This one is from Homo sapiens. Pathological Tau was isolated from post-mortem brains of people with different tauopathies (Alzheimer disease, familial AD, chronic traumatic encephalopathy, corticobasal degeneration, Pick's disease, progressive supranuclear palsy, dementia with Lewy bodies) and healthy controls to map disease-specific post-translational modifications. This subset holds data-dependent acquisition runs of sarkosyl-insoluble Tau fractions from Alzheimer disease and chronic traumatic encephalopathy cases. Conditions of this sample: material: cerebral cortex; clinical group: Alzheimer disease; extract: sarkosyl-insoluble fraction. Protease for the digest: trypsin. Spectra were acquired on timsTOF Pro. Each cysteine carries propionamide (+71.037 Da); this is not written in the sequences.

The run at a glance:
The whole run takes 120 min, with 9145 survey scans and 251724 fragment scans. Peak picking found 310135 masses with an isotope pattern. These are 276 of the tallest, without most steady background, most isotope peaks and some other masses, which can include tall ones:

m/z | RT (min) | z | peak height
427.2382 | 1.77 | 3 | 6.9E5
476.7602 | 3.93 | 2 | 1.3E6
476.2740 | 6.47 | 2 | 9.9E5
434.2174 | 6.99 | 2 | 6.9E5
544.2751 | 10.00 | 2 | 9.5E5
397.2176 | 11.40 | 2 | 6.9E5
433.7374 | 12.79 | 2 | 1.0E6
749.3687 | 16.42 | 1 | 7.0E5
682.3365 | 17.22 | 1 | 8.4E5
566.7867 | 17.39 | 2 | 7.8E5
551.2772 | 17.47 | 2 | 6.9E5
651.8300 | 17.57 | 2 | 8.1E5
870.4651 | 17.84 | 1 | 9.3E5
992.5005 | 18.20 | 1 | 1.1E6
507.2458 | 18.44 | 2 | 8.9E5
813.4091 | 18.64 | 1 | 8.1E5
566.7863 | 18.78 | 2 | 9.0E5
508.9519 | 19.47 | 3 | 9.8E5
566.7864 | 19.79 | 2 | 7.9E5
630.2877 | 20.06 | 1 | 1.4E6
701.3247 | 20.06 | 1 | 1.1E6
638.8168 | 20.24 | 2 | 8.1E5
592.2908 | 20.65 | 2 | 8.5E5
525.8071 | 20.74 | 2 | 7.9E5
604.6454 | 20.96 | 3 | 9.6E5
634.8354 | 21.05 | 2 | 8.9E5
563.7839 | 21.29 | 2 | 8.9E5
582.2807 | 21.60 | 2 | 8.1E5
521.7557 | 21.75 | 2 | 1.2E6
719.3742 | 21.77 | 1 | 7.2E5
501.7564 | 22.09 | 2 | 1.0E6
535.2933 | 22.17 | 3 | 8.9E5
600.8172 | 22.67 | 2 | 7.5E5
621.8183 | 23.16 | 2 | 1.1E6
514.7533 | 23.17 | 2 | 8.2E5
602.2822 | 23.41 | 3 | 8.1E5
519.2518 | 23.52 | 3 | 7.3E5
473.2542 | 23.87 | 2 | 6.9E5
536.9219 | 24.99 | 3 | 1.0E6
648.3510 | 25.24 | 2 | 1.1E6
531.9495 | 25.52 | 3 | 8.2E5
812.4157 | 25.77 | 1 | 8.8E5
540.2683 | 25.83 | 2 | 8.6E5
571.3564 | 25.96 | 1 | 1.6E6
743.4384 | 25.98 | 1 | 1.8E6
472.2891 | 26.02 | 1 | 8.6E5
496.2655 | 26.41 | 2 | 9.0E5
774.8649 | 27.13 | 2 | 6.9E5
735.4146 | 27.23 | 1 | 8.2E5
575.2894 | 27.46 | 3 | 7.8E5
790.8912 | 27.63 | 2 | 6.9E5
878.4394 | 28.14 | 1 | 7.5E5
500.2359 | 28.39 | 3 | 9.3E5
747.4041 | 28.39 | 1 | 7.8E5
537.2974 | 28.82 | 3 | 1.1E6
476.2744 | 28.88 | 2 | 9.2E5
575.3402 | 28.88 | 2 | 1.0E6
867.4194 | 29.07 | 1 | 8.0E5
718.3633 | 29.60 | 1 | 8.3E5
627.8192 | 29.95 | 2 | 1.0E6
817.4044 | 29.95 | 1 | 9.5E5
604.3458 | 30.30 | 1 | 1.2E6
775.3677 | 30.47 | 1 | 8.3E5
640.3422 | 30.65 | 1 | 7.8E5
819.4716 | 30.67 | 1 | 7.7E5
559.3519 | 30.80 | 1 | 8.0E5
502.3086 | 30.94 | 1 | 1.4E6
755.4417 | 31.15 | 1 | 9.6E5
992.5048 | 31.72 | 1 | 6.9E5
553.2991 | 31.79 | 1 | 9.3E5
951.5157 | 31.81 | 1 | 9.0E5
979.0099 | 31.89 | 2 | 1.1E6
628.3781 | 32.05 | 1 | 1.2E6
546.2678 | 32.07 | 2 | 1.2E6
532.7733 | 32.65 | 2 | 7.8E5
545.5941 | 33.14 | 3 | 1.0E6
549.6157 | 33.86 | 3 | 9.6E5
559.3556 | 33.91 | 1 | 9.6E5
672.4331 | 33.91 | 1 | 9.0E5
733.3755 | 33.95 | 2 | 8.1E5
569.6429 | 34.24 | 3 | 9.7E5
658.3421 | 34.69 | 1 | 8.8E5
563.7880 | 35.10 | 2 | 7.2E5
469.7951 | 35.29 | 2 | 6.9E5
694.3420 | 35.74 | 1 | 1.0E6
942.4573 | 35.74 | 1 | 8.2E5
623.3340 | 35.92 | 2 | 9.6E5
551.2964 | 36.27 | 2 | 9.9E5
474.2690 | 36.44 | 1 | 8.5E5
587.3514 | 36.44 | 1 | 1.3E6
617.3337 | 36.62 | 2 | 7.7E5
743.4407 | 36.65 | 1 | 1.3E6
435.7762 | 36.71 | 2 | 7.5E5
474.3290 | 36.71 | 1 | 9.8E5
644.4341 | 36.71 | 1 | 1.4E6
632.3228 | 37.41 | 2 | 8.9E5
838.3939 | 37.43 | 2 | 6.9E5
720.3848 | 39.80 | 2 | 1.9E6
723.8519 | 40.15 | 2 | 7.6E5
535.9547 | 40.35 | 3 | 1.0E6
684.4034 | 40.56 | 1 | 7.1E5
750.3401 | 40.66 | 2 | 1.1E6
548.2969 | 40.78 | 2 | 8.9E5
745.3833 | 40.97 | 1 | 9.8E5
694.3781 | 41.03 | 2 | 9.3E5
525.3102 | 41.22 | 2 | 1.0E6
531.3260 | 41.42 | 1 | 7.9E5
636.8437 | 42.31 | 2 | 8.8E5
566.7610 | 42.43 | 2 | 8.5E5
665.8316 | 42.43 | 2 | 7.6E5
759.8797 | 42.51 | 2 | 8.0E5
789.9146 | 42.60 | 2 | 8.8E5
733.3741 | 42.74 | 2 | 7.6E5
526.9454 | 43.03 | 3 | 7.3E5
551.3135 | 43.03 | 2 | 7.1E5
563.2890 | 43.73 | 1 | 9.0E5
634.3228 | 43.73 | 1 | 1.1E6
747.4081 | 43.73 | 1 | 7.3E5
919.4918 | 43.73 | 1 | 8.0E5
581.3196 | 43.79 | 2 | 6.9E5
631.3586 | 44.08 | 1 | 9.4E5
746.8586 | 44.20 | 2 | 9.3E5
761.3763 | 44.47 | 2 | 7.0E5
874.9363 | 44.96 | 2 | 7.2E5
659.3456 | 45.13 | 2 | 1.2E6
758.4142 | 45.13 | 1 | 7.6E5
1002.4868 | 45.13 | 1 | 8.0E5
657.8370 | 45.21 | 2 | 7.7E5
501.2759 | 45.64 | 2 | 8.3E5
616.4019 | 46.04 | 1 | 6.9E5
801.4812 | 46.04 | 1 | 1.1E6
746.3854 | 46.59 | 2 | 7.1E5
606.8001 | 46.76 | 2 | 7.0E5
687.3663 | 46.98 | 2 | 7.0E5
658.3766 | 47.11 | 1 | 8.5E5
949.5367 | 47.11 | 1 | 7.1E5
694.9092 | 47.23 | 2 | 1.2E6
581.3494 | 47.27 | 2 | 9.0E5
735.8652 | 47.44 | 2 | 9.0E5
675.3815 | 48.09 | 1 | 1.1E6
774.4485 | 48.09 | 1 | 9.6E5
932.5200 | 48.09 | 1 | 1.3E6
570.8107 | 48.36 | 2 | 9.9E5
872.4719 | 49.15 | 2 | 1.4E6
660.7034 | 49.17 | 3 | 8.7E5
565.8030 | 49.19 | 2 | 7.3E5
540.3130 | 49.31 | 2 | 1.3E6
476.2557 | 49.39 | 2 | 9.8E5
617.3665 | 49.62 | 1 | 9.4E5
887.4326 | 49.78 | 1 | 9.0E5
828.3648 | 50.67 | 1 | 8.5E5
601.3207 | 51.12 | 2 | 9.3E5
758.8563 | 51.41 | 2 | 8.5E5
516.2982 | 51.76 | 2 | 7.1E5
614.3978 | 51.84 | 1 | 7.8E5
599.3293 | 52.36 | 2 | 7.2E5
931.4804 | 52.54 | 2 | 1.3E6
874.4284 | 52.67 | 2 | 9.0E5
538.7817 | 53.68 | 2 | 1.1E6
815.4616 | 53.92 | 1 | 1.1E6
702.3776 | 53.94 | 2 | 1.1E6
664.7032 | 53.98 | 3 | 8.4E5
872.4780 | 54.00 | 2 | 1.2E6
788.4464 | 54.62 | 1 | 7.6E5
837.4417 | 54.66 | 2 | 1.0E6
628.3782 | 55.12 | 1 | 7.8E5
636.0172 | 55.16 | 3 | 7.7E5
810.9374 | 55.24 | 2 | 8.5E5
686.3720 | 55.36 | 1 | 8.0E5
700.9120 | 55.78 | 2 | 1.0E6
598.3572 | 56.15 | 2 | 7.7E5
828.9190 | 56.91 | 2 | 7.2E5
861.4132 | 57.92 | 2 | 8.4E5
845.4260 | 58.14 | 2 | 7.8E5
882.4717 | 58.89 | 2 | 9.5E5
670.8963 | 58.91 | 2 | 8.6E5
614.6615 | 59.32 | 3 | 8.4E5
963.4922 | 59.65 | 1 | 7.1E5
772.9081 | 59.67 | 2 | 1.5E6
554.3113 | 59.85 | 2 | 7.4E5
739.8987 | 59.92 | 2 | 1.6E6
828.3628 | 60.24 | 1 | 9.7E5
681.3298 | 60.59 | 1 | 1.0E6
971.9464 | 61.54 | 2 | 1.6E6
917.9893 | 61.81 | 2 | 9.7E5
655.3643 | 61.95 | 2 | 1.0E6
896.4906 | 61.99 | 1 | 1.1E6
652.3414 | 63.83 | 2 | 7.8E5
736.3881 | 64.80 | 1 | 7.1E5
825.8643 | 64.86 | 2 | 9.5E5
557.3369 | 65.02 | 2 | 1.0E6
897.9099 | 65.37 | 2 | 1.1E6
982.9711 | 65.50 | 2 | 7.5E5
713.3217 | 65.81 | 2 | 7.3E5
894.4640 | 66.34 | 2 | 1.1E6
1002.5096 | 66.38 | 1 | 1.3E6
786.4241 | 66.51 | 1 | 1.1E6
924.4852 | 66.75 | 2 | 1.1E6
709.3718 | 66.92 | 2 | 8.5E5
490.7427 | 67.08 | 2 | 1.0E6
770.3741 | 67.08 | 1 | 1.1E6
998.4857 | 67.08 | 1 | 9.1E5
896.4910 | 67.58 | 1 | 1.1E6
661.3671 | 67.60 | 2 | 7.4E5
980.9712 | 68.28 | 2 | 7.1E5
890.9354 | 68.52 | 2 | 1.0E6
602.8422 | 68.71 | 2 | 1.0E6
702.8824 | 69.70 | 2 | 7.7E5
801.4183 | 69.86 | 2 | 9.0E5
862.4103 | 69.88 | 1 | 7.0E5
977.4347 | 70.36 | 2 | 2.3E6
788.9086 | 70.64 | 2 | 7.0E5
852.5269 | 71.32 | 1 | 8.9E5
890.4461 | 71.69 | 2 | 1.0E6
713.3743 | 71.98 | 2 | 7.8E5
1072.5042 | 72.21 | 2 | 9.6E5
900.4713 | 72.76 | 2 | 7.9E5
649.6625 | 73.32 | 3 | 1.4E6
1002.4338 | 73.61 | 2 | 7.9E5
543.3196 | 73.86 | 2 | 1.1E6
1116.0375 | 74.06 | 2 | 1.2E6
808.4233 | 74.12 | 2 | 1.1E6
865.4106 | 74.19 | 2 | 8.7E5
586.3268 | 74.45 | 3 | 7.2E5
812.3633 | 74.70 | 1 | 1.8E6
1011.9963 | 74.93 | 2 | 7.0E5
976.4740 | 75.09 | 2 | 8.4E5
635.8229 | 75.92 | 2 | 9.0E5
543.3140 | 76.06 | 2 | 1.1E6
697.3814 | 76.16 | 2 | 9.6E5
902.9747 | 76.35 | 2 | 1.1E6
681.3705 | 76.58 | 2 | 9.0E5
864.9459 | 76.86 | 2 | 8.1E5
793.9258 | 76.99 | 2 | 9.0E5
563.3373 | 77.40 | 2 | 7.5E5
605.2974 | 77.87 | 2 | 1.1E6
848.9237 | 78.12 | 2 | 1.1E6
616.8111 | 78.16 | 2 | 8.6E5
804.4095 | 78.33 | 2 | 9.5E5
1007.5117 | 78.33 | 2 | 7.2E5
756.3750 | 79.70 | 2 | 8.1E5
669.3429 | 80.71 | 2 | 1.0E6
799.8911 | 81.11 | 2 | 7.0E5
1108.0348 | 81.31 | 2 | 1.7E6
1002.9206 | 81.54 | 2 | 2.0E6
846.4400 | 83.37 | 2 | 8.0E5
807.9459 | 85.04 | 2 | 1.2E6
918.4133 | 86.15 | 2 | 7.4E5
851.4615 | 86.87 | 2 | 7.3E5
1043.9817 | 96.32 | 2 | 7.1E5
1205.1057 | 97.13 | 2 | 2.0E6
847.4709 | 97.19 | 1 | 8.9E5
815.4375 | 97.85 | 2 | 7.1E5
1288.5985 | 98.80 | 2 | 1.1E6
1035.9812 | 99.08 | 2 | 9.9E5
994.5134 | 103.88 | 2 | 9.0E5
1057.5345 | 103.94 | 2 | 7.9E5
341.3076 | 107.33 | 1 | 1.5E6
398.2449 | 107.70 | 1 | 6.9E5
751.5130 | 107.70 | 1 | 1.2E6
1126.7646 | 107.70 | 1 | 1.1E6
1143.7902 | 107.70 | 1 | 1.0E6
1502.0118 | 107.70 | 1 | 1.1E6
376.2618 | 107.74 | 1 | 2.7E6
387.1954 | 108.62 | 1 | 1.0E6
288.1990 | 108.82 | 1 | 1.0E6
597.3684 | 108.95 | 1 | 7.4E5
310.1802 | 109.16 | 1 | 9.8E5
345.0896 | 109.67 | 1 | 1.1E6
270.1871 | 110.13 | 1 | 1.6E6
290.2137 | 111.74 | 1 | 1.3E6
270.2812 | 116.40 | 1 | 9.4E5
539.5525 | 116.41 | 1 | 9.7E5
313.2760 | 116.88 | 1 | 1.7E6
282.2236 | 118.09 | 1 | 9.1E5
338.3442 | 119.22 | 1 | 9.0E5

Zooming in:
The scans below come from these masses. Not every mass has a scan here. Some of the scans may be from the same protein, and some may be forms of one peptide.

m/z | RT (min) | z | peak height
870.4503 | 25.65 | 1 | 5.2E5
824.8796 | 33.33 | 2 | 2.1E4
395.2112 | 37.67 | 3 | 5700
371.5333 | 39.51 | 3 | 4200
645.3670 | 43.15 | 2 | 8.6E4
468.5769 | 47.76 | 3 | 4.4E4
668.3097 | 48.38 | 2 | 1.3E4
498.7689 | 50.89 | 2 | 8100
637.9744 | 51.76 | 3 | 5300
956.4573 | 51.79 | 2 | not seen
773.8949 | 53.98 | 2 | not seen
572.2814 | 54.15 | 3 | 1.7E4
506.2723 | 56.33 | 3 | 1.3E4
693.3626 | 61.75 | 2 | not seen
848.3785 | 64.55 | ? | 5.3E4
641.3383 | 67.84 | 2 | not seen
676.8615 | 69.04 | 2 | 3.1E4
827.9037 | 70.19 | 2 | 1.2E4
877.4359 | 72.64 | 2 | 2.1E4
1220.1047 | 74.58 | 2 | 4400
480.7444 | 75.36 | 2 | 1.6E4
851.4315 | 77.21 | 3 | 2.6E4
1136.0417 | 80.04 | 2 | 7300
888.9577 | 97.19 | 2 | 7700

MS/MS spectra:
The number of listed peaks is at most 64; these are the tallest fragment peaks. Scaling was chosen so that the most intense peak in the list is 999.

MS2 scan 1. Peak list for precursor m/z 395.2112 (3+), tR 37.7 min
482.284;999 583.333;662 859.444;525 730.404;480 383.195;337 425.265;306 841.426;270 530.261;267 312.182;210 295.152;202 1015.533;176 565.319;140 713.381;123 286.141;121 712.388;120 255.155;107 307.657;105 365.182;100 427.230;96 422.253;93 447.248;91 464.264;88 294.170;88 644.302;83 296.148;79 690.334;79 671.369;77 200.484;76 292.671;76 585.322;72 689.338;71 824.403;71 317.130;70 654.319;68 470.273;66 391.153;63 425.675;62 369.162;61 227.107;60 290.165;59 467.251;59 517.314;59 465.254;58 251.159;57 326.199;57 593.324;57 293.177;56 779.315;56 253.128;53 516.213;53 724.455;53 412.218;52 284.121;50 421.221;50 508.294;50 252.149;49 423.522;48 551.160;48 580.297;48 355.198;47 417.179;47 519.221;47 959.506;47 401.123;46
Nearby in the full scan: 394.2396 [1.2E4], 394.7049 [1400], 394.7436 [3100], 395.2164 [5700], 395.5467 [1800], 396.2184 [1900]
Proposed sequence: APGVEFTGLHR
P(correct): 99%
From: Lethal(2) giant larvae protein homolog 1 (LLGL1, Q15334)
Peak identities:
mz,ion
286.141,int(GVE)
294.170,y2-H2O
295.152,y2-NH3
312.182,y2
383.195,int(PGVE)
421.221,y7-H2O++
425.265,y3
465.254,y4-NH3
482.284,y4
530.261,int(PGVEF)
565.319,y5-H2O
583.333,y5
712.388,y6-H2O
713.381,y6-NH3
730.404,y6
841.426,y7-H2O
859.444,y7
1015.533,y9

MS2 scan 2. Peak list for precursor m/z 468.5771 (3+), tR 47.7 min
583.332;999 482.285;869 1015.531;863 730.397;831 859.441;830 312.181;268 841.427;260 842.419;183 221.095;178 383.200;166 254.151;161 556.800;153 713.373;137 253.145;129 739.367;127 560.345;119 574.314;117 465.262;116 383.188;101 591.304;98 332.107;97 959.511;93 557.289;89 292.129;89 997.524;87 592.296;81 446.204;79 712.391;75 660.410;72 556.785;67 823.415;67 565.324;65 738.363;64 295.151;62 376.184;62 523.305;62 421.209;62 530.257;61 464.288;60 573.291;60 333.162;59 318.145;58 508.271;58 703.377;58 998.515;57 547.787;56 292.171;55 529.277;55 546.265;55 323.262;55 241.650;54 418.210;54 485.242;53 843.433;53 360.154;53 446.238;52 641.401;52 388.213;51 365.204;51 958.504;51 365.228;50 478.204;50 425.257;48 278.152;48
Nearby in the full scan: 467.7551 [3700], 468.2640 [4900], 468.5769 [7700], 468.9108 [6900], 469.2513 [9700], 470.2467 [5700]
Compared with scan 1, the neutral mass is about 220.10 Da heavier. Recurring here: scan 1's y2, y3, y4, y5, y6, y7 and y9.
Proposed sequence: YGAPGVEFTGLHR
P(correct): 99%
From: Lethal(2) giant larvae protein homolog 1 (LLGL1, Q15334)
Peak identities:
mz,ion
221.095,b2
241.650,y4++
254.151,int(PGV)
292.129,b3
292.171,y5++
295.151,y2-NH3
312.181,y2
376.184,int(VEF)
418.210,a5
425.257,y3
446.204,b5
465.262,y4-NH3
482.285,y4
508.271,y9++
547.787,y10-H2O++
556.800,y10++
565.324,y5-H2O
583.332,y5
712.391,y6-H2O
713.373,y6-NH3
730.397,y6
841.427,y7-H2O
842.419,y7-NH3
859.441,y7
958.504,y8
997.524,y9-H2O
998.515,y9-NH3
1015.531,y9

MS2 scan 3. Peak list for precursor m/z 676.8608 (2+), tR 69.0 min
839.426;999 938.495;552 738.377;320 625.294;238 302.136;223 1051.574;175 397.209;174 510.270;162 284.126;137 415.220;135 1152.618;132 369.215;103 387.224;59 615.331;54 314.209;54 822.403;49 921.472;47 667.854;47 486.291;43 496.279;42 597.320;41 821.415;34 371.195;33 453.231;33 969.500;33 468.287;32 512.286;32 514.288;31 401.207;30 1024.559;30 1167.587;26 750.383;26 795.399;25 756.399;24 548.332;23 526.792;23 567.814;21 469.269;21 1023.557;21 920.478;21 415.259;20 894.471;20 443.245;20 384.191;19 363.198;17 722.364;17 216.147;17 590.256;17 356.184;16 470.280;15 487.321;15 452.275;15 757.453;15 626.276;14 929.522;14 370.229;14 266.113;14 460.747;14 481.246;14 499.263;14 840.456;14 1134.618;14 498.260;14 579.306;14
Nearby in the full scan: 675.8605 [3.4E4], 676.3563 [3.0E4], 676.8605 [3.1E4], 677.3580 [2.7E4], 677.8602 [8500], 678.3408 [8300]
Proposed sequence: AETLVTLDFTSR
P(correct): 99%
From: Lethal(2) giant larvae protein homolog 1 (LLGL1, Q15334)
Peak identities:
mz,ion
284.126,b3-H2O
302.136,b3
314.209,int(TLV)
363.198,y3
387.224,a4
397.209,b4-H2O
415.220,b4
460.747,y8-H2O++
486.291,a5
496.279,b5-H2O
510.270,y4
514.288,b5
567.814,y10-H2O++
597.320,b6-H2O
615.331,b6
625.294,y5
667.854,precursor-H2O++
738.377,y6
821.415,y7-H2O
822.403,y7-NH3
839.426,y7
920.478,y8-H2O
921.472,y8-NH3
938.495,y8
1051.574,y9
1134.618,y10-H2O
1152.618,y10

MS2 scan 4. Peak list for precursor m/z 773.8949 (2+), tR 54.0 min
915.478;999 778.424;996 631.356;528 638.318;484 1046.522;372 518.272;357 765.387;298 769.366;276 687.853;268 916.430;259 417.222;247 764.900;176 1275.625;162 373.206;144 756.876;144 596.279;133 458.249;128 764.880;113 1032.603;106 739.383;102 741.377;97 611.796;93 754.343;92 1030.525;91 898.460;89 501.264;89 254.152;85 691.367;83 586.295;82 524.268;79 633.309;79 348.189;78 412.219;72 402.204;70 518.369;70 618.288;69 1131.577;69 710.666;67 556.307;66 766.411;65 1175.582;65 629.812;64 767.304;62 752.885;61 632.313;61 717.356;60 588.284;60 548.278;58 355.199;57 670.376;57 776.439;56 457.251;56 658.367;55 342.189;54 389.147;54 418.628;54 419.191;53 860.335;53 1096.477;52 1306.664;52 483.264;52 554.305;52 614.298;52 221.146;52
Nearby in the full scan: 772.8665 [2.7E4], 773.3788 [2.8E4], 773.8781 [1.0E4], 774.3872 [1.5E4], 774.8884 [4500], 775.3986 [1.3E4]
Proposed sequence: ATVTQMHFLTGQGR
P(correct): 99%
From: Lethal(2) giant larvae protein homolog 1 (LLGL1, Q15334)
Peak identities:
mz,ion
254.152,b3-H2O
342.189,y3-H2O
355.199,b4-H2O
373.206,b4
417.222,y4
458.249,y8++
483.264,b5-H2O
501.264,b5
518.272,y5
614.298,b6-H2O
629.812,y11-NH3++
631.356,y6
632.313,b6
638.318,y11++
687.853,y12++
741.377,a7
764.880,precursor-H2O++
765.387,precursor-NH3++
769.366,b7
778.424,y7
898.460,y8-NH3
915.478,y8
916.430,b8
1046.522,y9
1275.625,y11

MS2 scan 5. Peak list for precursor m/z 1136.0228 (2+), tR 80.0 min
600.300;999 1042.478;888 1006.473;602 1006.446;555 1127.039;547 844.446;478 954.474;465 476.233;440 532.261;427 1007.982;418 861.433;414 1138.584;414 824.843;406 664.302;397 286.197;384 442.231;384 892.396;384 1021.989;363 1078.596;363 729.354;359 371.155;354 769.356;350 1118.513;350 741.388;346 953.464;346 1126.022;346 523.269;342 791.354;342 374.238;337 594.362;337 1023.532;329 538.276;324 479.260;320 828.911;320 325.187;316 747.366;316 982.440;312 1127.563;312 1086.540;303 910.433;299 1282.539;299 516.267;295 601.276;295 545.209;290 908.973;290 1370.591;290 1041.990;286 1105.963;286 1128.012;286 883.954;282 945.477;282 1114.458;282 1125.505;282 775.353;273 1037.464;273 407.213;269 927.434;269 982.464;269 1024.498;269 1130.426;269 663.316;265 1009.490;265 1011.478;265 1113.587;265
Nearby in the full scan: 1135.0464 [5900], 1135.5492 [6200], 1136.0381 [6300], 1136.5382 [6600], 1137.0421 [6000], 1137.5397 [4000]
Proposed sequence: TSAPSGVFLENMGGPYCQWR
P(correct): 90%
From: Contactin-associated protein 1 (CNTNAP1, P78357)
Peak identities:
mz,ion
600.300,b7
663.316,y4
729.354,b8-H2O
747.366,b8
1006.473,y17++
1037.464,y8
1041.990,y18++
1282.539,y10

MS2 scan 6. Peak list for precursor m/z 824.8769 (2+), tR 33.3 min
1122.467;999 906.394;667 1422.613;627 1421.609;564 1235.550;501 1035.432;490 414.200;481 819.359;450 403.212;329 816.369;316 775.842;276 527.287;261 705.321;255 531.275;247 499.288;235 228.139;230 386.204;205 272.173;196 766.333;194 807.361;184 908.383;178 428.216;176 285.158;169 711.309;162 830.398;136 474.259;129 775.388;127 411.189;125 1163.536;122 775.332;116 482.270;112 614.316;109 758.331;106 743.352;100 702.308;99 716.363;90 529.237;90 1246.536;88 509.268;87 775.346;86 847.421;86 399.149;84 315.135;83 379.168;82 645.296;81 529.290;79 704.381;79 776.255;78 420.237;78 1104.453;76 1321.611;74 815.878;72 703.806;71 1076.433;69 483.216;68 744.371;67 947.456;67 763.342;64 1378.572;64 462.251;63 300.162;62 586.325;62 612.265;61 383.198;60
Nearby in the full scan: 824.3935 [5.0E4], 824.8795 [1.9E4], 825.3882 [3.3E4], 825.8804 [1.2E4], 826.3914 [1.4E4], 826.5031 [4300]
Proposed sequence: VQGELSESNCGAMPR
P(correct): 99%
From: Contactin-associated protein 1 (CNTNAP1, P78357)
Peak identities:
mz,ion
272.173,y2
285.158,b3
386.204,a4
403.212,y3
414.200,b4
428.216,int(QGEL)
474.259,y4
499.288,a5
509.268,b5-H2O
527.287,b5
531.275,y5
586.325,a6
614.316,b6
702.308,y13-H2O++
705.321,y6
711.309,y13++
743.352,b7
766.333,y14-H2O++
775.346,y14++
815.878,precursor-H2O++
816.369,precursor-NH3++
819.359,y7
830.398,b8
906.394,y8
1035.432,y9
1104.453,y10-H2O
1122.467,y10
1235.550,y11
1246.536,b12
1421.609,y13
1422.613,y13 isotope

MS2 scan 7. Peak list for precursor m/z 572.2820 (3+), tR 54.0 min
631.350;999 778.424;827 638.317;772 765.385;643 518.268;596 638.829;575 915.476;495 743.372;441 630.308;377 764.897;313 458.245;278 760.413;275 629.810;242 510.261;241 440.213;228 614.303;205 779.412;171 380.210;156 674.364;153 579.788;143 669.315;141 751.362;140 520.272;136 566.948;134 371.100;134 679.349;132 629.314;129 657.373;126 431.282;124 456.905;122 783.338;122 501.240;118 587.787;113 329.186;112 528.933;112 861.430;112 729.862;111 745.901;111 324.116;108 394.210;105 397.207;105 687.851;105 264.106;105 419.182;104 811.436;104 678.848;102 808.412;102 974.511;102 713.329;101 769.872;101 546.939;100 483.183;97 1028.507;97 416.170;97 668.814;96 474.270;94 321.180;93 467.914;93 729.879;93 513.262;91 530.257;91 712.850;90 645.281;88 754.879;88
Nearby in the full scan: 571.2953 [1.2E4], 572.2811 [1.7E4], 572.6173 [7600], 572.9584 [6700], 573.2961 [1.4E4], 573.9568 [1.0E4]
Against scan 4, the neutral mass is about 168.05 Da heavier. Recurring here: that scan's y5, y6, y7, y8, y8++, y11++ and y12++. Moved by the same mass: that scan's b5 to 669.315 (b7 here).
Proposed sequence: DAAT[-18.0106]VTQMHFLTGQGR
P(correct): 60%
Other contenders: DAATVT[-18.0106]QMHFLTGQGR (confidence 15%); D[-18.0106]AATVTQMHFLTGQGR (confidence 10%)
Localization is not certain.
From: Lethal(2) giant larvae protein homolog 1 (LLGL1, Q15334)
Peak identities under the best match:
mz,ion
440.213,b5
458.245,y8++
501.240,y5-NH3
510.261,y14+++
518.268,y5
587.787,y10++
629.314,y11-H2O++
629.810,y11-NH3++
631.350,y6
638.317,y11++
669.315,b7
678.848,y12-H2O++
679.349,y12-NH3++
687.851,y12++
760.413,y7-H2O
764.897,y14++
778.424,y7
783.338,b8-NH3
915.476,y8
1028.507,y9-H2O

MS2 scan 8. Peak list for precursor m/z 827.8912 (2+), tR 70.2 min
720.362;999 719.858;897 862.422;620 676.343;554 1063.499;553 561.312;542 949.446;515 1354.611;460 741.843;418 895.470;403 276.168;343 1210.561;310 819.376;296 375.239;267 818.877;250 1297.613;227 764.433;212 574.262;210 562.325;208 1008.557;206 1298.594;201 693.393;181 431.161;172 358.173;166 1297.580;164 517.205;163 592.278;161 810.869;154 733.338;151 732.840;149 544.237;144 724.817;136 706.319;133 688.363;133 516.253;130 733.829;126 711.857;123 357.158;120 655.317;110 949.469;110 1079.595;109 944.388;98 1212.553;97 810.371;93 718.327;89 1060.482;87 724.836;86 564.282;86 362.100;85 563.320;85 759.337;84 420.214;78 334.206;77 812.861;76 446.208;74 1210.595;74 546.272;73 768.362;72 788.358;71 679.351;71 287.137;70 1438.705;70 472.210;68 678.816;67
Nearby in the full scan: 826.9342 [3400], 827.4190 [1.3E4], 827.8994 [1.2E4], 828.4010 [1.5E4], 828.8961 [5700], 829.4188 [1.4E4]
Proposed sequence: ATQGSFNSWDWVTR
P(correct): 99%
From: Contactin-associated protein 1 (CNTNAP1, P78357)
Peak identities:
mz,ion
276.168,y2
287.137,int(TQG)
358.173,b4
375.239,y3
561.312,y4
564.282,a6
574.262,b6-H2O
592.278,b6
676.343,y5
706.319,b7
732.840,y12-H2O++
733.338,y12-NH3++
741.843,y12++
818.877,precursor-H2O++
819.376,precursor-NH3++
862.422,y6
949.446,y7
1063.499,y8
1210.561,y9
1297.580,y10
1298.594,y10 isotope
1354.611,y11

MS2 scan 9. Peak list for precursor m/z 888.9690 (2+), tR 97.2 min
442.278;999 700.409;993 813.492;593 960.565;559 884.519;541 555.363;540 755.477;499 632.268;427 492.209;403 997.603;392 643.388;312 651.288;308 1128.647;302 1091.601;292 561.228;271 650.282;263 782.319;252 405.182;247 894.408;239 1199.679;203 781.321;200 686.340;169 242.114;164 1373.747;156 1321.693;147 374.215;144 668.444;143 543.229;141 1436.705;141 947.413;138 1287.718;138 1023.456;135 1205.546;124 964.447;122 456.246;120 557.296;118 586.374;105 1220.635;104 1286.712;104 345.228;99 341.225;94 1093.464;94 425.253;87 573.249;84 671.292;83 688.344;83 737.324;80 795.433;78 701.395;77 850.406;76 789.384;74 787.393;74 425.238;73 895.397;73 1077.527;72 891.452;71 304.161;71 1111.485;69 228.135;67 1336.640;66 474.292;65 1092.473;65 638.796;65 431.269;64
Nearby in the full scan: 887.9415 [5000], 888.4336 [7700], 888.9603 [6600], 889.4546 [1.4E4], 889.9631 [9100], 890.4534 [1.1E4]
Proposed sequence: LNLDTEMFIGGLVGAAR
P(correct): 99%
From: Contactin-associated protein 1 (CNTNAP1, P78357)
Peak identities:
mz,ion
228.135,b2
341.225,b3
374.215,y4
456.246,b4
557.296,b5
586.374,y6
643.388,y7
686.340,b6
700.409,y8
813.492,y9
947.413,b8-NH3
960.565,y10
964.447,b8
1077.527,b9
1091.601,y11
1220.635,y12
1321.693,y13
1436.705,y14

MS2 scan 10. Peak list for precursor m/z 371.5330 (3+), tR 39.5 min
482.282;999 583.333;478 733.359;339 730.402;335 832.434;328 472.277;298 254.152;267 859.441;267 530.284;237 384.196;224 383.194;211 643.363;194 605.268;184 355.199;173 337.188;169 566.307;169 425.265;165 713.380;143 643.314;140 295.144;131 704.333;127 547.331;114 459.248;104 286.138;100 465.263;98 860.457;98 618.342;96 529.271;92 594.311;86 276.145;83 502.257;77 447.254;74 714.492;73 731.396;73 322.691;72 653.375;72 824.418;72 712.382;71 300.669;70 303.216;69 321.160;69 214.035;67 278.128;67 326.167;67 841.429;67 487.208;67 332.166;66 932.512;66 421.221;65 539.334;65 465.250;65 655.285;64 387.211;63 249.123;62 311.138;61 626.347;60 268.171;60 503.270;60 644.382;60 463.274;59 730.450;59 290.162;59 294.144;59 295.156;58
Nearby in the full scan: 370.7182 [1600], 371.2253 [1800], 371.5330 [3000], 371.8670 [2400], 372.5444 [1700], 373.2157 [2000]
Compared with scan 1, the neutral mass is about 71.03 Da lighter. Recurring here: scan 1's y3, y4, y5, y6 and y7.
Proposed sequence: PGVEFTGLHR
P(correct): 99%
From: Lethal(2) giant larvae protein homolog 1 (LLGL1, Q15334)
Peak identities:
mz,ion
254.152,b3
295.156,y2-NH3
355.199,a4
383.194,b4
421.221,y7-H2O++
425.265,y3
465.263,y4-NH3
482.282,y4
566.307,y5-NH3
583.333,y5
712.382,y6-H2O
713.380,y6-NH3
730.402,y6
841.429,y7-H2O
859.441,y7

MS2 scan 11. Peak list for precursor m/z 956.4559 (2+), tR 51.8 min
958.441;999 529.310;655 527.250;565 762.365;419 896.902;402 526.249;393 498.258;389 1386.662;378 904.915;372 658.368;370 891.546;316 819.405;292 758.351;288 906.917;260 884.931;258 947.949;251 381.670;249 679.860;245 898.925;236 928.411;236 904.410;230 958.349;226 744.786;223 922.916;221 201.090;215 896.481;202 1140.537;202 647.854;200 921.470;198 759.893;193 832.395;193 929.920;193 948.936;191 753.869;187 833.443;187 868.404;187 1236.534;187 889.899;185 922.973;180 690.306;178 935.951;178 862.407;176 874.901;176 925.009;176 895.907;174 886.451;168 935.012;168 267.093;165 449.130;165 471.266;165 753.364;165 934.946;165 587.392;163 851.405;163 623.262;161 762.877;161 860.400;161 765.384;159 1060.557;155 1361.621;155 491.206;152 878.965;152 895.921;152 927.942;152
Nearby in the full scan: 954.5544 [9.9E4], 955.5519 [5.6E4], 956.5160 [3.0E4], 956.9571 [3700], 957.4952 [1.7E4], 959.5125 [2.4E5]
Proposed sequence: CTLHPNDSLAMEGPLSR
P(correct): 90%
From: Lethal(2) giant larvae protein homolog 1 (LLGL1, Q15334)
Peak identities:
mz,ion
526.249,b4
529.310,y5
753.364,y14-H2O++
753.869,y14-H2O++ isotope
762.365,y14++
860.400,b16-H2O++
947.949,precursor-NH3++
1060.557,y10
1236.534,b11-H2O
1386.662,y13

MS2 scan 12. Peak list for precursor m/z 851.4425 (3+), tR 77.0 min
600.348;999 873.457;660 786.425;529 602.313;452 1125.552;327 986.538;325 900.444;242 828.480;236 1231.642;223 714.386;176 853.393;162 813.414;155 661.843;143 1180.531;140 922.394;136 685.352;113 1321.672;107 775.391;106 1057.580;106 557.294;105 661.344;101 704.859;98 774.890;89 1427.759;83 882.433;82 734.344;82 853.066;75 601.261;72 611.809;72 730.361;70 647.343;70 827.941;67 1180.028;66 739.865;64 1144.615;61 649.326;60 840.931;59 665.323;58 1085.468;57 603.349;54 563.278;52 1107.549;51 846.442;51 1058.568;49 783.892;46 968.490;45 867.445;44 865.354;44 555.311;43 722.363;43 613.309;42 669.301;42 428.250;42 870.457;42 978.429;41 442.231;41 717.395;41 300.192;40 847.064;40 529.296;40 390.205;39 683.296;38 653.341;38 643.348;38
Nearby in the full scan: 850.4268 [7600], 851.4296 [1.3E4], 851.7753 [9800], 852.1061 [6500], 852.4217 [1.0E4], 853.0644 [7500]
Proposed sequence: IVSAGEQQSPQPVSSALSWPITGGR
P(correct): 99%
From: Lethal(2) giant larvae protein homolog 1 (LLGL1, Q15334)
Peak identities:
mz,ion
300.192,b3
390.205,y4
428.250,b5
442.231,int(PVSSA)
529.296,y10++
555.311,int(PVSSAL)
557.294,b6
600.348,y6
685.352,b7
714.386,y14++
786.425,y7
813.414,b8
870.457,y17++
873.457,y8
882.433,b9-H2O
900.444,b9
986.538,y9
1057.580,y10
1107.549,b11-H2O
1125.552,b11
1144.615,y11
1231.642,y12
1321.672,b13
1427.759,y14

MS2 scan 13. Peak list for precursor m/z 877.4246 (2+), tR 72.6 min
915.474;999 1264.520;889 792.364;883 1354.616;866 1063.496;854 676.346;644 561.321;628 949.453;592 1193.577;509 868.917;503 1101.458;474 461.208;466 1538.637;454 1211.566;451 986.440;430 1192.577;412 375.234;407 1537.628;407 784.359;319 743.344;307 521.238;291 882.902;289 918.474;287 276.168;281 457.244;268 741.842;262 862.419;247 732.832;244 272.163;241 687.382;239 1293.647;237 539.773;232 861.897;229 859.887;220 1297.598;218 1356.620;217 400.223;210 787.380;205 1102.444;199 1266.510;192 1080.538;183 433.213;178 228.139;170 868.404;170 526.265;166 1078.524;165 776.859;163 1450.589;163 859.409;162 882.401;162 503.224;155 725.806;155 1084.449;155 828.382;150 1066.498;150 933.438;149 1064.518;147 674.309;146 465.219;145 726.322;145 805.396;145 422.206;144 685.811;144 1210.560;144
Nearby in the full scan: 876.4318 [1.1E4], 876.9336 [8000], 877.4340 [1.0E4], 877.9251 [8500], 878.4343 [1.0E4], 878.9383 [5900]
Relative to scan 8, the neutral mass is about 99.07 Da heavier. The peaks in common include that scan's y5, y6, y7, y8, y9, y10, y11 and y12++. Moved by the same mass: that scan's b4 to 457.244 (b5 here), b7 to 805.396 (b8 here).
Proposed sequence: VATQGSFNSWDWVTR
P(correct): 99%
From: Contactin-associated protein 1 (CNTNAP1, P78357)
Peak identities:
mz,ion
272.163,b3
276.168,y2
375.234,y3
400.223,b4
457.244,b5
526.265,b6-H2O
561.321,y4
674.309,b7-NH3
676.346,y5
732.832,y12-H2O++
741.842,y12++
787.380,b8-H2O
792.364,y13++
805.396,b8
862.419,y6
868.404,precursor-H2O++
868.917,precursor-NH3++
949.453,y7
1063.496,y8
1192.577,y9-H2O
1193.577,y9-H2O isotope
1210.560,y9
1297.598,y10
1354.616,y11

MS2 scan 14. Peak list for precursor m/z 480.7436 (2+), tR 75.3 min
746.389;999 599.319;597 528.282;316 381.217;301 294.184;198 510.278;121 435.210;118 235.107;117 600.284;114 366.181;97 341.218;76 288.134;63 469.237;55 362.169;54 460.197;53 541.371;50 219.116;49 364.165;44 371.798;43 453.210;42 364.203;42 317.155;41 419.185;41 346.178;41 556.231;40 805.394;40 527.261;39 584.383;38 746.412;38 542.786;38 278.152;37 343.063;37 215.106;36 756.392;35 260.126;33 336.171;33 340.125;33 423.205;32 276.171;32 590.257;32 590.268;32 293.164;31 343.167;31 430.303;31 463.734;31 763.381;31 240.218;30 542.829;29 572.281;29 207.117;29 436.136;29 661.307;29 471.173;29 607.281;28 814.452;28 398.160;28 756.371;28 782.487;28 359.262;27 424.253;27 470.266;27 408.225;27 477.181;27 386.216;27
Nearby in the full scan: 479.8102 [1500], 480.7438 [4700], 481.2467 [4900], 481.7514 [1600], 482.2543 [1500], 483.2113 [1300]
Proposed sequence: DVFAFSFK
P(correct): 98%
From: Contactin-associated protein 1 (CNTNAP1, P78357)
Peak identities:
mz,ion
215.106,b2
235.107,int(FS)
276.171,y2-H2O
294.184,y2
362.169,b3
366.181,int(FAF)
381.217,y3
510.278,y4-H2O
528.282,y4
599.319,y5
746.389,y6

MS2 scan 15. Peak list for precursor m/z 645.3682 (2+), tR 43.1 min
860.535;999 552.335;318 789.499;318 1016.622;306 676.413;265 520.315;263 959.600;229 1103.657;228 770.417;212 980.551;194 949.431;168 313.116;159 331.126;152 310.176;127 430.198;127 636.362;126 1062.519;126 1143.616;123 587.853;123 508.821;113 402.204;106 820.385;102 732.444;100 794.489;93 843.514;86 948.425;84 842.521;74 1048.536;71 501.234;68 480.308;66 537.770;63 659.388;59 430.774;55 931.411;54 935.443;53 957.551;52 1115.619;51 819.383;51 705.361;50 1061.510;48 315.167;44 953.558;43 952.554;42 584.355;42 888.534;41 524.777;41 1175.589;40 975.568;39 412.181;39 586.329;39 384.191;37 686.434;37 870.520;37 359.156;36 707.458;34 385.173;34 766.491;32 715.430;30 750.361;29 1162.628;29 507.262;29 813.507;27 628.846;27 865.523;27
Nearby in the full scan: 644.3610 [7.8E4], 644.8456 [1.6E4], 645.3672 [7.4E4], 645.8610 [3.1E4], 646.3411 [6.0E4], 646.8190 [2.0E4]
Proposed sequence: DASGVALRPLYK
P(correct): 99%
From: Lethal(2) giant larvae protein homolog 1 (LLGL1, Q15334)
Peak identities:
mz,ion
310.176,y2
313.116,b4-H2O
315.167,int(ASGV)
331.126,b4
412.181,b5-H2O
430.198,b5
430.774,y7++
480.308,y8++
501.234,b6
508.821,y9++
520.315,y4
552.335,y10++
587.853,y11++
636.362,precursor-H2O++
659.388,y5-NH3
676.413,y5
770.417,b8
789.499,y6
843.514,y7-NH3
860.535,y7
952.554,a10
953.558,a10 isotope
959.600,y8
980.551,b10
1016.622,y9
1103.657,y10
1115.619,a11
1143.616,b11

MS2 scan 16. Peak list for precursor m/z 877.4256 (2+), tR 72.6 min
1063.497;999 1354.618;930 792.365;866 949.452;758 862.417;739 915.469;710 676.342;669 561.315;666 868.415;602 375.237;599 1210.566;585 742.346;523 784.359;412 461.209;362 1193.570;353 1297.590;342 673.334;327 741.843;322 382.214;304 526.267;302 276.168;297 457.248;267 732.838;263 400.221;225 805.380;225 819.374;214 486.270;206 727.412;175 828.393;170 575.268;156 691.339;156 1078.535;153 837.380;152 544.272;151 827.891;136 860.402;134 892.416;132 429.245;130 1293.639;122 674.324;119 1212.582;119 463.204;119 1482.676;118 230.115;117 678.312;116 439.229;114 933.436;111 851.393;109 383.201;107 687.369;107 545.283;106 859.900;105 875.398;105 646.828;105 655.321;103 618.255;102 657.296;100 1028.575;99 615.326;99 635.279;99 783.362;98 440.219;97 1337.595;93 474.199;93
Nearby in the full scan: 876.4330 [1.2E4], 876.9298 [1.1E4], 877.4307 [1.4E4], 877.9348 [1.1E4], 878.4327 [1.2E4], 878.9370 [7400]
Same precursor as scan 13 and at about the same time. Recurring here: scan 13's y6, y7, y8, y9, y10, y11, y12++ and y13++.
Proposed sequence: VATQGSFNSWDWVTR
P(correct): 99%
From: Contactin-associated protein 1 (CNTNAP1, P78357)
Peak identities:
mz,ion
230.115,int(TQ)
276.168,y2
375.237,y3
382.214,b4-H2O
400.221,b4
439.229,b5-H2O
440.219,b5-NH3
526.267,b6-H2O
544.272,b6
561.315,y4
673.334,b7-H2O
674.324,b7-NH3
676.342,y5
691.339,b7
732.838,y12-H2O++
741.843,y12++
742.346,y12++ isotope
783.362,y13-H2O++
792.365,y13++
805.380,b8
819.374,y14-NH3++
827.891,y14++
828.393,y14++ isotope
862.417,y6
868.415,precursor-H2O++
875.398,b9-NH3
892.416,b9
949.452,y7
1063.497,y8
1210.566,y9
1297.590,y10
1337.595,y11-NH3
1354.618,y11
1482.676,y12

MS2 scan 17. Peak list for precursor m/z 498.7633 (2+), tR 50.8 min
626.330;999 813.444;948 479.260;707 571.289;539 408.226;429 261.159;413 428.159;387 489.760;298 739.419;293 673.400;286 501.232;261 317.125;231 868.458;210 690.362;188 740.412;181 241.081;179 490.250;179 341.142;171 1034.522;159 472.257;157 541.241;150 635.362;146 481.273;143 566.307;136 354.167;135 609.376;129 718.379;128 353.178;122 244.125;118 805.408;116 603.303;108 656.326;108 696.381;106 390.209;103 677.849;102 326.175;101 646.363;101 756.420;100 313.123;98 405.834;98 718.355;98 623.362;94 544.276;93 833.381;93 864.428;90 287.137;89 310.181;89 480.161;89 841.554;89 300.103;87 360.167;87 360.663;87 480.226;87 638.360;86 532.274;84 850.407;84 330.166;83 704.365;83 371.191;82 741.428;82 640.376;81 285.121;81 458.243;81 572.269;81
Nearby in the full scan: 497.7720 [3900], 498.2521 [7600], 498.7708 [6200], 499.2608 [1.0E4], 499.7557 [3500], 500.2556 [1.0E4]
Proposed sequence: QELFAFNK
P(correct): 99%
From: Lethal(2) giant larvae protein homolog 1 (LLGL1, Q15334)
Peak identities:
mz,ion
241.081,b2-NH3
244.125,y2-NH3
261.159,y2
353.178,b3-H2O
354.167,b3-NH3
371.191,b3
408.226,y3
479.260,y4
480.226,int(FAFN)
489.760,precursor-H2O++
490.250,precursor-NH3++
501.232,b4-NH3
571.289,b5-H2O
572.269,b5-NH3
626.330,y5
718.355,b6-H2O
739.419,y6
833.381,b7-NH3
850.407,b7
868.458,y7

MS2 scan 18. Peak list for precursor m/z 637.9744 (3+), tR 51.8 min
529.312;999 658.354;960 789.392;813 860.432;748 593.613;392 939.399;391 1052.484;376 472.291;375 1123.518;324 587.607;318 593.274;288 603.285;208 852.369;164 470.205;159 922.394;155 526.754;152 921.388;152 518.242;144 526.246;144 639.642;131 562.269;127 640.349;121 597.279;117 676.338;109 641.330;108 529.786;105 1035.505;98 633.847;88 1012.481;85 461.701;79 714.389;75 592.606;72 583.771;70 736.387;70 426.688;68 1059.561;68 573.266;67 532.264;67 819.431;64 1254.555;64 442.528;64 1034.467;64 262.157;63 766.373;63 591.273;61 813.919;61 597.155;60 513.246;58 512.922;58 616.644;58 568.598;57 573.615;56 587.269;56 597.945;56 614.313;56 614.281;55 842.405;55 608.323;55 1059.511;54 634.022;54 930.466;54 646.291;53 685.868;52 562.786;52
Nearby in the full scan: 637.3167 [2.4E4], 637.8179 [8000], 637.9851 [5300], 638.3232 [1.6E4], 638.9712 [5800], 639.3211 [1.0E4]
Proposed sequence: CTLHPNDSLAMEGPLSR
P(correct): 99%
From: Lethal(2) giant larvae protein homolog 1 (LLGL1, Q15334)
Peak identities:
mz,ion
426.688,b7++
470.205,b8++
472.291,y4
526.246,b4
526.754,b9++
529.312,y5
562.269,b10++
640.349,y6-H2O
641.330,y6-NH3
658.354,y6
789.392,y7
852.369,b7
860.432,y8
921.388,b8-H2O
922.394,b8-H2O isotope
939.399,b8
1034.467,b9-H2O
1052.484,b9
1123.518,b10
1254.555,b11

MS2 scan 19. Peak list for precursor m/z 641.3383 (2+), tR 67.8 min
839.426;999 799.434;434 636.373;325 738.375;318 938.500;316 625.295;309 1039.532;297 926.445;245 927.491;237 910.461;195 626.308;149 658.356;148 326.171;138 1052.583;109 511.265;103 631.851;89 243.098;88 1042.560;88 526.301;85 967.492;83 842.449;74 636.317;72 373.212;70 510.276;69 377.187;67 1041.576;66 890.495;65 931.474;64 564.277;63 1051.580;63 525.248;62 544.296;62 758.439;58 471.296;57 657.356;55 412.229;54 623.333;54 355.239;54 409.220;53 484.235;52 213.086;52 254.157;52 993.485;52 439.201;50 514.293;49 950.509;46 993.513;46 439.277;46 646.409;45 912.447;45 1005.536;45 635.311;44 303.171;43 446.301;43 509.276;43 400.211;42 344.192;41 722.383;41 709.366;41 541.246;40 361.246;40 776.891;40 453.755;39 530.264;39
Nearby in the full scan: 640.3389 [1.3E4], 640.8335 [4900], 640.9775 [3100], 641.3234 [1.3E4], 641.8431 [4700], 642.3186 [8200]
Against scan 3, the neutral mass is about 71.05 Da lighter. The peaks in common include scan 3's y4, y5, y6, y7, y8 and y9. Shifted by that mass: scan 3's b6 to 544.296 (b5 here).
Proposed sequence: ETLVTLDFTSR
P(correct): 99%
From: Lethal(2) giant larvae protein homolog 1 (LLGL1, Q15334)
Peak identities:
mz,ion
213.086,b2-H2O
326.171,b3-H2O
510.276,y4
526.301,y9++
544.296,b5
625.295,y5
738.375,y6
839.426,y7
938.500,y8
1051.580,y9

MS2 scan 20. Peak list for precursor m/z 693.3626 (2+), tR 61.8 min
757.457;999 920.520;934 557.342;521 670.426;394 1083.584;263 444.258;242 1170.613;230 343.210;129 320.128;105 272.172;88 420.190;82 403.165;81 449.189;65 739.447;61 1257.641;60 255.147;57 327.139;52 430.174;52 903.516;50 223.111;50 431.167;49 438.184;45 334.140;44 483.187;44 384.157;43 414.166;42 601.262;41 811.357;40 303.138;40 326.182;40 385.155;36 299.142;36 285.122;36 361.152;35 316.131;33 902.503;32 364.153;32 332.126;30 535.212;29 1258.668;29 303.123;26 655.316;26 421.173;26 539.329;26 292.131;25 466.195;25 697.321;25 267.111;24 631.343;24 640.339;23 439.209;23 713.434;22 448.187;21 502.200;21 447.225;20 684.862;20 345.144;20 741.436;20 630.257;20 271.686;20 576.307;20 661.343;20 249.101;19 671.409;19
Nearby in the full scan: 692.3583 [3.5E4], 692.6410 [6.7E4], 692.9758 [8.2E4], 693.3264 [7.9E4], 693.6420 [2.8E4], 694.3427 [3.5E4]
Proposed sequence: GASSYYSLLTAPR
P(correct): 99%
From: Contactin-associated protein 1 (CNTNAP1, P78357)
Peak identities:
mz,ion
255.147,y2-NH3
272.172,y2
285.122,b4-H2O
326.182,y3-NH3
343.210,y3
414.166,int(SYY)
444.258,y4
448.187,b5-H2O
466.195,b5
539.329,y5-H2O
557.342,y5
670.426,y6
739.447,y7-H2O
757.457,y7
811.357,b8-H2O
902.503,y8-H2O
920.520,y8
1083.584,y9
1170.613,y10
1257.641,y11

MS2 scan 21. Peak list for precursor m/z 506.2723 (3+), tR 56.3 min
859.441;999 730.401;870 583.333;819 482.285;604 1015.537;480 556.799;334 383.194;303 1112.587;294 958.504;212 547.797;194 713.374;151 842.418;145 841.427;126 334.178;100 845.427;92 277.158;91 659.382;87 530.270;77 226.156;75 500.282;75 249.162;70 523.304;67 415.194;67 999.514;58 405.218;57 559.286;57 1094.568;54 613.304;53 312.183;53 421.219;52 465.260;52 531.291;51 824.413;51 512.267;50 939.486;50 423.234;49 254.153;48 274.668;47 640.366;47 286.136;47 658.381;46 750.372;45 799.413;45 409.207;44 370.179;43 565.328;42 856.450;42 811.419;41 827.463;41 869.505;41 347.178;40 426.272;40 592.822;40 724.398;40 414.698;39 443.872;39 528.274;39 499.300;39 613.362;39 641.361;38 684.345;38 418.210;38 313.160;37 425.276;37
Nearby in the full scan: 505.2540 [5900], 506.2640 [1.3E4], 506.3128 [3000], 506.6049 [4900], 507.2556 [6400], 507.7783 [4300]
Compared with scan 2, this peptide measures about 113.09 Da heavier. The peaks in common include that scan's y2, y4, y5, y6, y7, y8, y9 and y10++. Shifted by that mass: that scan's b2 to 334.178 (b3 here), b3 to 405.218 (b4 here), b5 to 559.286 (b6 here).
Proposed sequence: IYGAPGVEFTGLHR
P(correct): 99%
From: Lethal(2) giant larvae protein homolog 1 (LLGL1, Q15334)
Peak identities:
mz,ion
249.162,a2
254.153,int(PGV)
277.158,b2
312.183,y2
334.178,b3
383.194,int(PGVE)
405.218,b4
421.219,y7-H2O++
465.260,y4-NH3
482.285,y4
531.291,a6
547.797,y10-H2O++
556.799,y10++
559.286,b6
565.328,y5-H2O
583.333,y5
713.374,y6-NH3
730.401,y6
841.427,y7-H2O
842.418,y7-NH3
859.441,y7
958.504,y8
1015.537,y9
1094.568,y10-H2O
1112.587,y10

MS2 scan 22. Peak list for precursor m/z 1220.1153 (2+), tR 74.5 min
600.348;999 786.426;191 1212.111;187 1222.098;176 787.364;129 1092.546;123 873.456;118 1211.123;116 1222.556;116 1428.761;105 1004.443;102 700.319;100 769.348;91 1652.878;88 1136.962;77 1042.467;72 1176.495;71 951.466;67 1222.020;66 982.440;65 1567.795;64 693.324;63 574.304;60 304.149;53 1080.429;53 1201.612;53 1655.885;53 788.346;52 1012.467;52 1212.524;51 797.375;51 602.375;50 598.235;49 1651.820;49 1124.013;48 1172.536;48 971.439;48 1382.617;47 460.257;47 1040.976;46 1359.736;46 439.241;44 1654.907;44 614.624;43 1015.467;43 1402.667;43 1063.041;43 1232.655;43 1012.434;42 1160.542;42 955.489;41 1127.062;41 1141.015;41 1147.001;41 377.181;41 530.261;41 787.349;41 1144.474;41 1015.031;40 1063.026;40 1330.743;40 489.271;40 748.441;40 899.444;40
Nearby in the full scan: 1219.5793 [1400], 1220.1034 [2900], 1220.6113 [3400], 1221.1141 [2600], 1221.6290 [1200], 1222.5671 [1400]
Against scan 12, the neutral mass is about 113.09 Da lighter. The peaks in common include that scan's y6, y7 and y8. Shifted by that mass: that scan's b8 to 700.319 (b7 here), b9 to 787.364 (b8 here), b11 to 1012.467 (b10 here).
Proposed sequence: VSAGEQQSPQPVSSALSWPITGGR
P(correct): 90%
From: Lethal(2) giant larvae protein homolog 1 (LLGL1, Q15334)
Peak identities:
mz,ion
600.348,y6
700.319,b7
769.348,b8-H2O
786.426,y7
787.364,b8
873.456,y8
1012.467,b10
1063.041,y20++
1127.062,y22++
1211.123,precursor-H2O++
1652.878,y16

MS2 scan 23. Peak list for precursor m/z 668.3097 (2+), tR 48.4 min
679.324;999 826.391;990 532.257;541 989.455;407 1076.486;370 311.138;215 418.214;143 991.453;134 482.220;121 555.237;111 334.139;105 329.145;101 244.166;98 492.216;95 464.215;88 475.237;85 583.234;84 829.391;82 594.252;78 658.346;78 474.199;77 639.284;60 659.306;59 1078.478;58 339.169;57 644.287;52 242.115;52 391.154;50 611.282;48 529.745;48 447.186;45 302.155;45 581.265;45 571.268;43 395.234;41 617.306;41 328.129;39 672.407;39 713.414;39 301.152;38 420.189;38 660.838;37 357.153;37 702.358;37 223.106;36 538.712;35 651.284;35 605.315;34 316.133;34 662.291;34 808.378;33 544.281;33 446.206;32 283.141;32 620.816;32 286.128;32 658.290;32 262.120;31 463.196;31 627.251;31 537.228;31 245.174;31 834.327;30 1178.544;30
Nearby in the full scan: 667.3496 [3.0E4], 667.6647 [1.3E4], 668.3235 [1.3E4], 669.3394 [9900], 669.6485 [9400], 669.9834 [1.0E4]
Proposed sequence: TGTSYFFGGCPK
P(correct): 99%
From: Contactin-associated protein 1 (CNTNAP1, P78357)
Peak identities:
mz,ion
242.115,b3-H2O
244.166,y2
262.120,int(FGG)
311.138,int(YF)
329.145,b4-H2O
418.214,y3
475.237,y4
492.216,b5-H2O
529.745,y9-H2O++
532.257,y5
639.284,b6-H2O
659.306,precursor-H2O++
662.291,y6-NH3
679.324,y6
826.391,y7
989.455,y8
1076.486,y9

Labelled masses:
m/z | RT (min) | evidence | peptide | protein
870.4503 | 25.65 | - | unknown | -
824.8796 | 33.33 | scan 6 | VQGELSESNCGAMPR | CNTNAP1
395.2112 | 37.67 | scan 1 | APGVEFTGLHR | LLGL1
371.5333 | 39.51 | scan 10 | PGVEFTGLHR | LLGL1
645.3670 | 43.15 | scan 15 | DASGVALRPLYK | LLGL1
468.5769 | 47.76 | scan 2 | YGAPGVEFTGLHR | LLGL1
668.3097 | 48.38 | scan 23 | TGTSYFFGGCPK | CNTNAP1
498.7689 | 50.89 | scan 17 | QELFAFNK | LLGL1
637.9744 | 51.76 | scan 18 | CTLHPNDSLAMEGPLSR | LLGL1
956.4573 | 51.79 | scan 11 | CTLHPNDSLAMEGPLSR | LLGL1
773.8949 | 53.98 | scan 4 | ATVTQMHFLTGQGR | LLGL1
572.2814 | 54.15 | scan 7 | DAAT[-18.0106]VTQMHFLTGQGR (site uncertain) | LLGL1
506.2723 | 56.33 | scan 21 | IYGAPGVEFTGLHR | LLGL1
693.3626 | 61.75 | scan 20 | GASSYYSLLTAPR | CNTNAP1
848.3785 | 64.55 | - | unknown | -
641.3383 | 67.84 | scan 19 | ETLVTLDFTSR | LLGL1
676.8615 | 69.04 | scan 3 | AETLVTLDFTSR | LLGL1
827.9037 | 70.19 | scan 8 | ATQGSFNSWDWVTR | CNTNAP1
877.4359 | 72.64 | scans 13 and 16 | VATQGSFNSWDWVTR | CNTNAP1
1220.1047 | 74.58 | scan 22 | VSAGEQQSPQPVSSALSWPITGGR | LLGL1
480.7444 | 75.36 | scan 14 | DVFAFSFK | CNTNAP1
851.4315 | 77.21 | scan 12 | IVSAGEQQSPQPVSSALSWPITGGR | LLGL1
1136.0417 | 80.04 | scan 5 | TSAPSGVFLENMGGPYCQWR | CNTNAP1
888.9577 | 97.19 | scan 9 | LNLDTEMFIGGLVGAAR | CNTNAP1

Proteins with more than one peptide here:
- Scans 1, 2, 3, 4, 7, 10, 11, 12, 15, 17, 18, 19, 21 and 22: 13 peptides of Lethal(2) giant larvae protein homolog 1 (LLGL1, Q15334). These scans cover residues 20-27, 60-89, 328-339, 412-436, 461-472 and 636-652 of its 1064 residues.
- Scans 5, 6, 8, 9, 13, 14, 16, 20 and 23: 8 peptides of Contactin-associated protein 1 (CNTNAP1, P78357). These scans cover residues 39-51, 85-99, 197-204, 295-311, 478-489, 815-834 and 1241-1255 of its 1384 residues.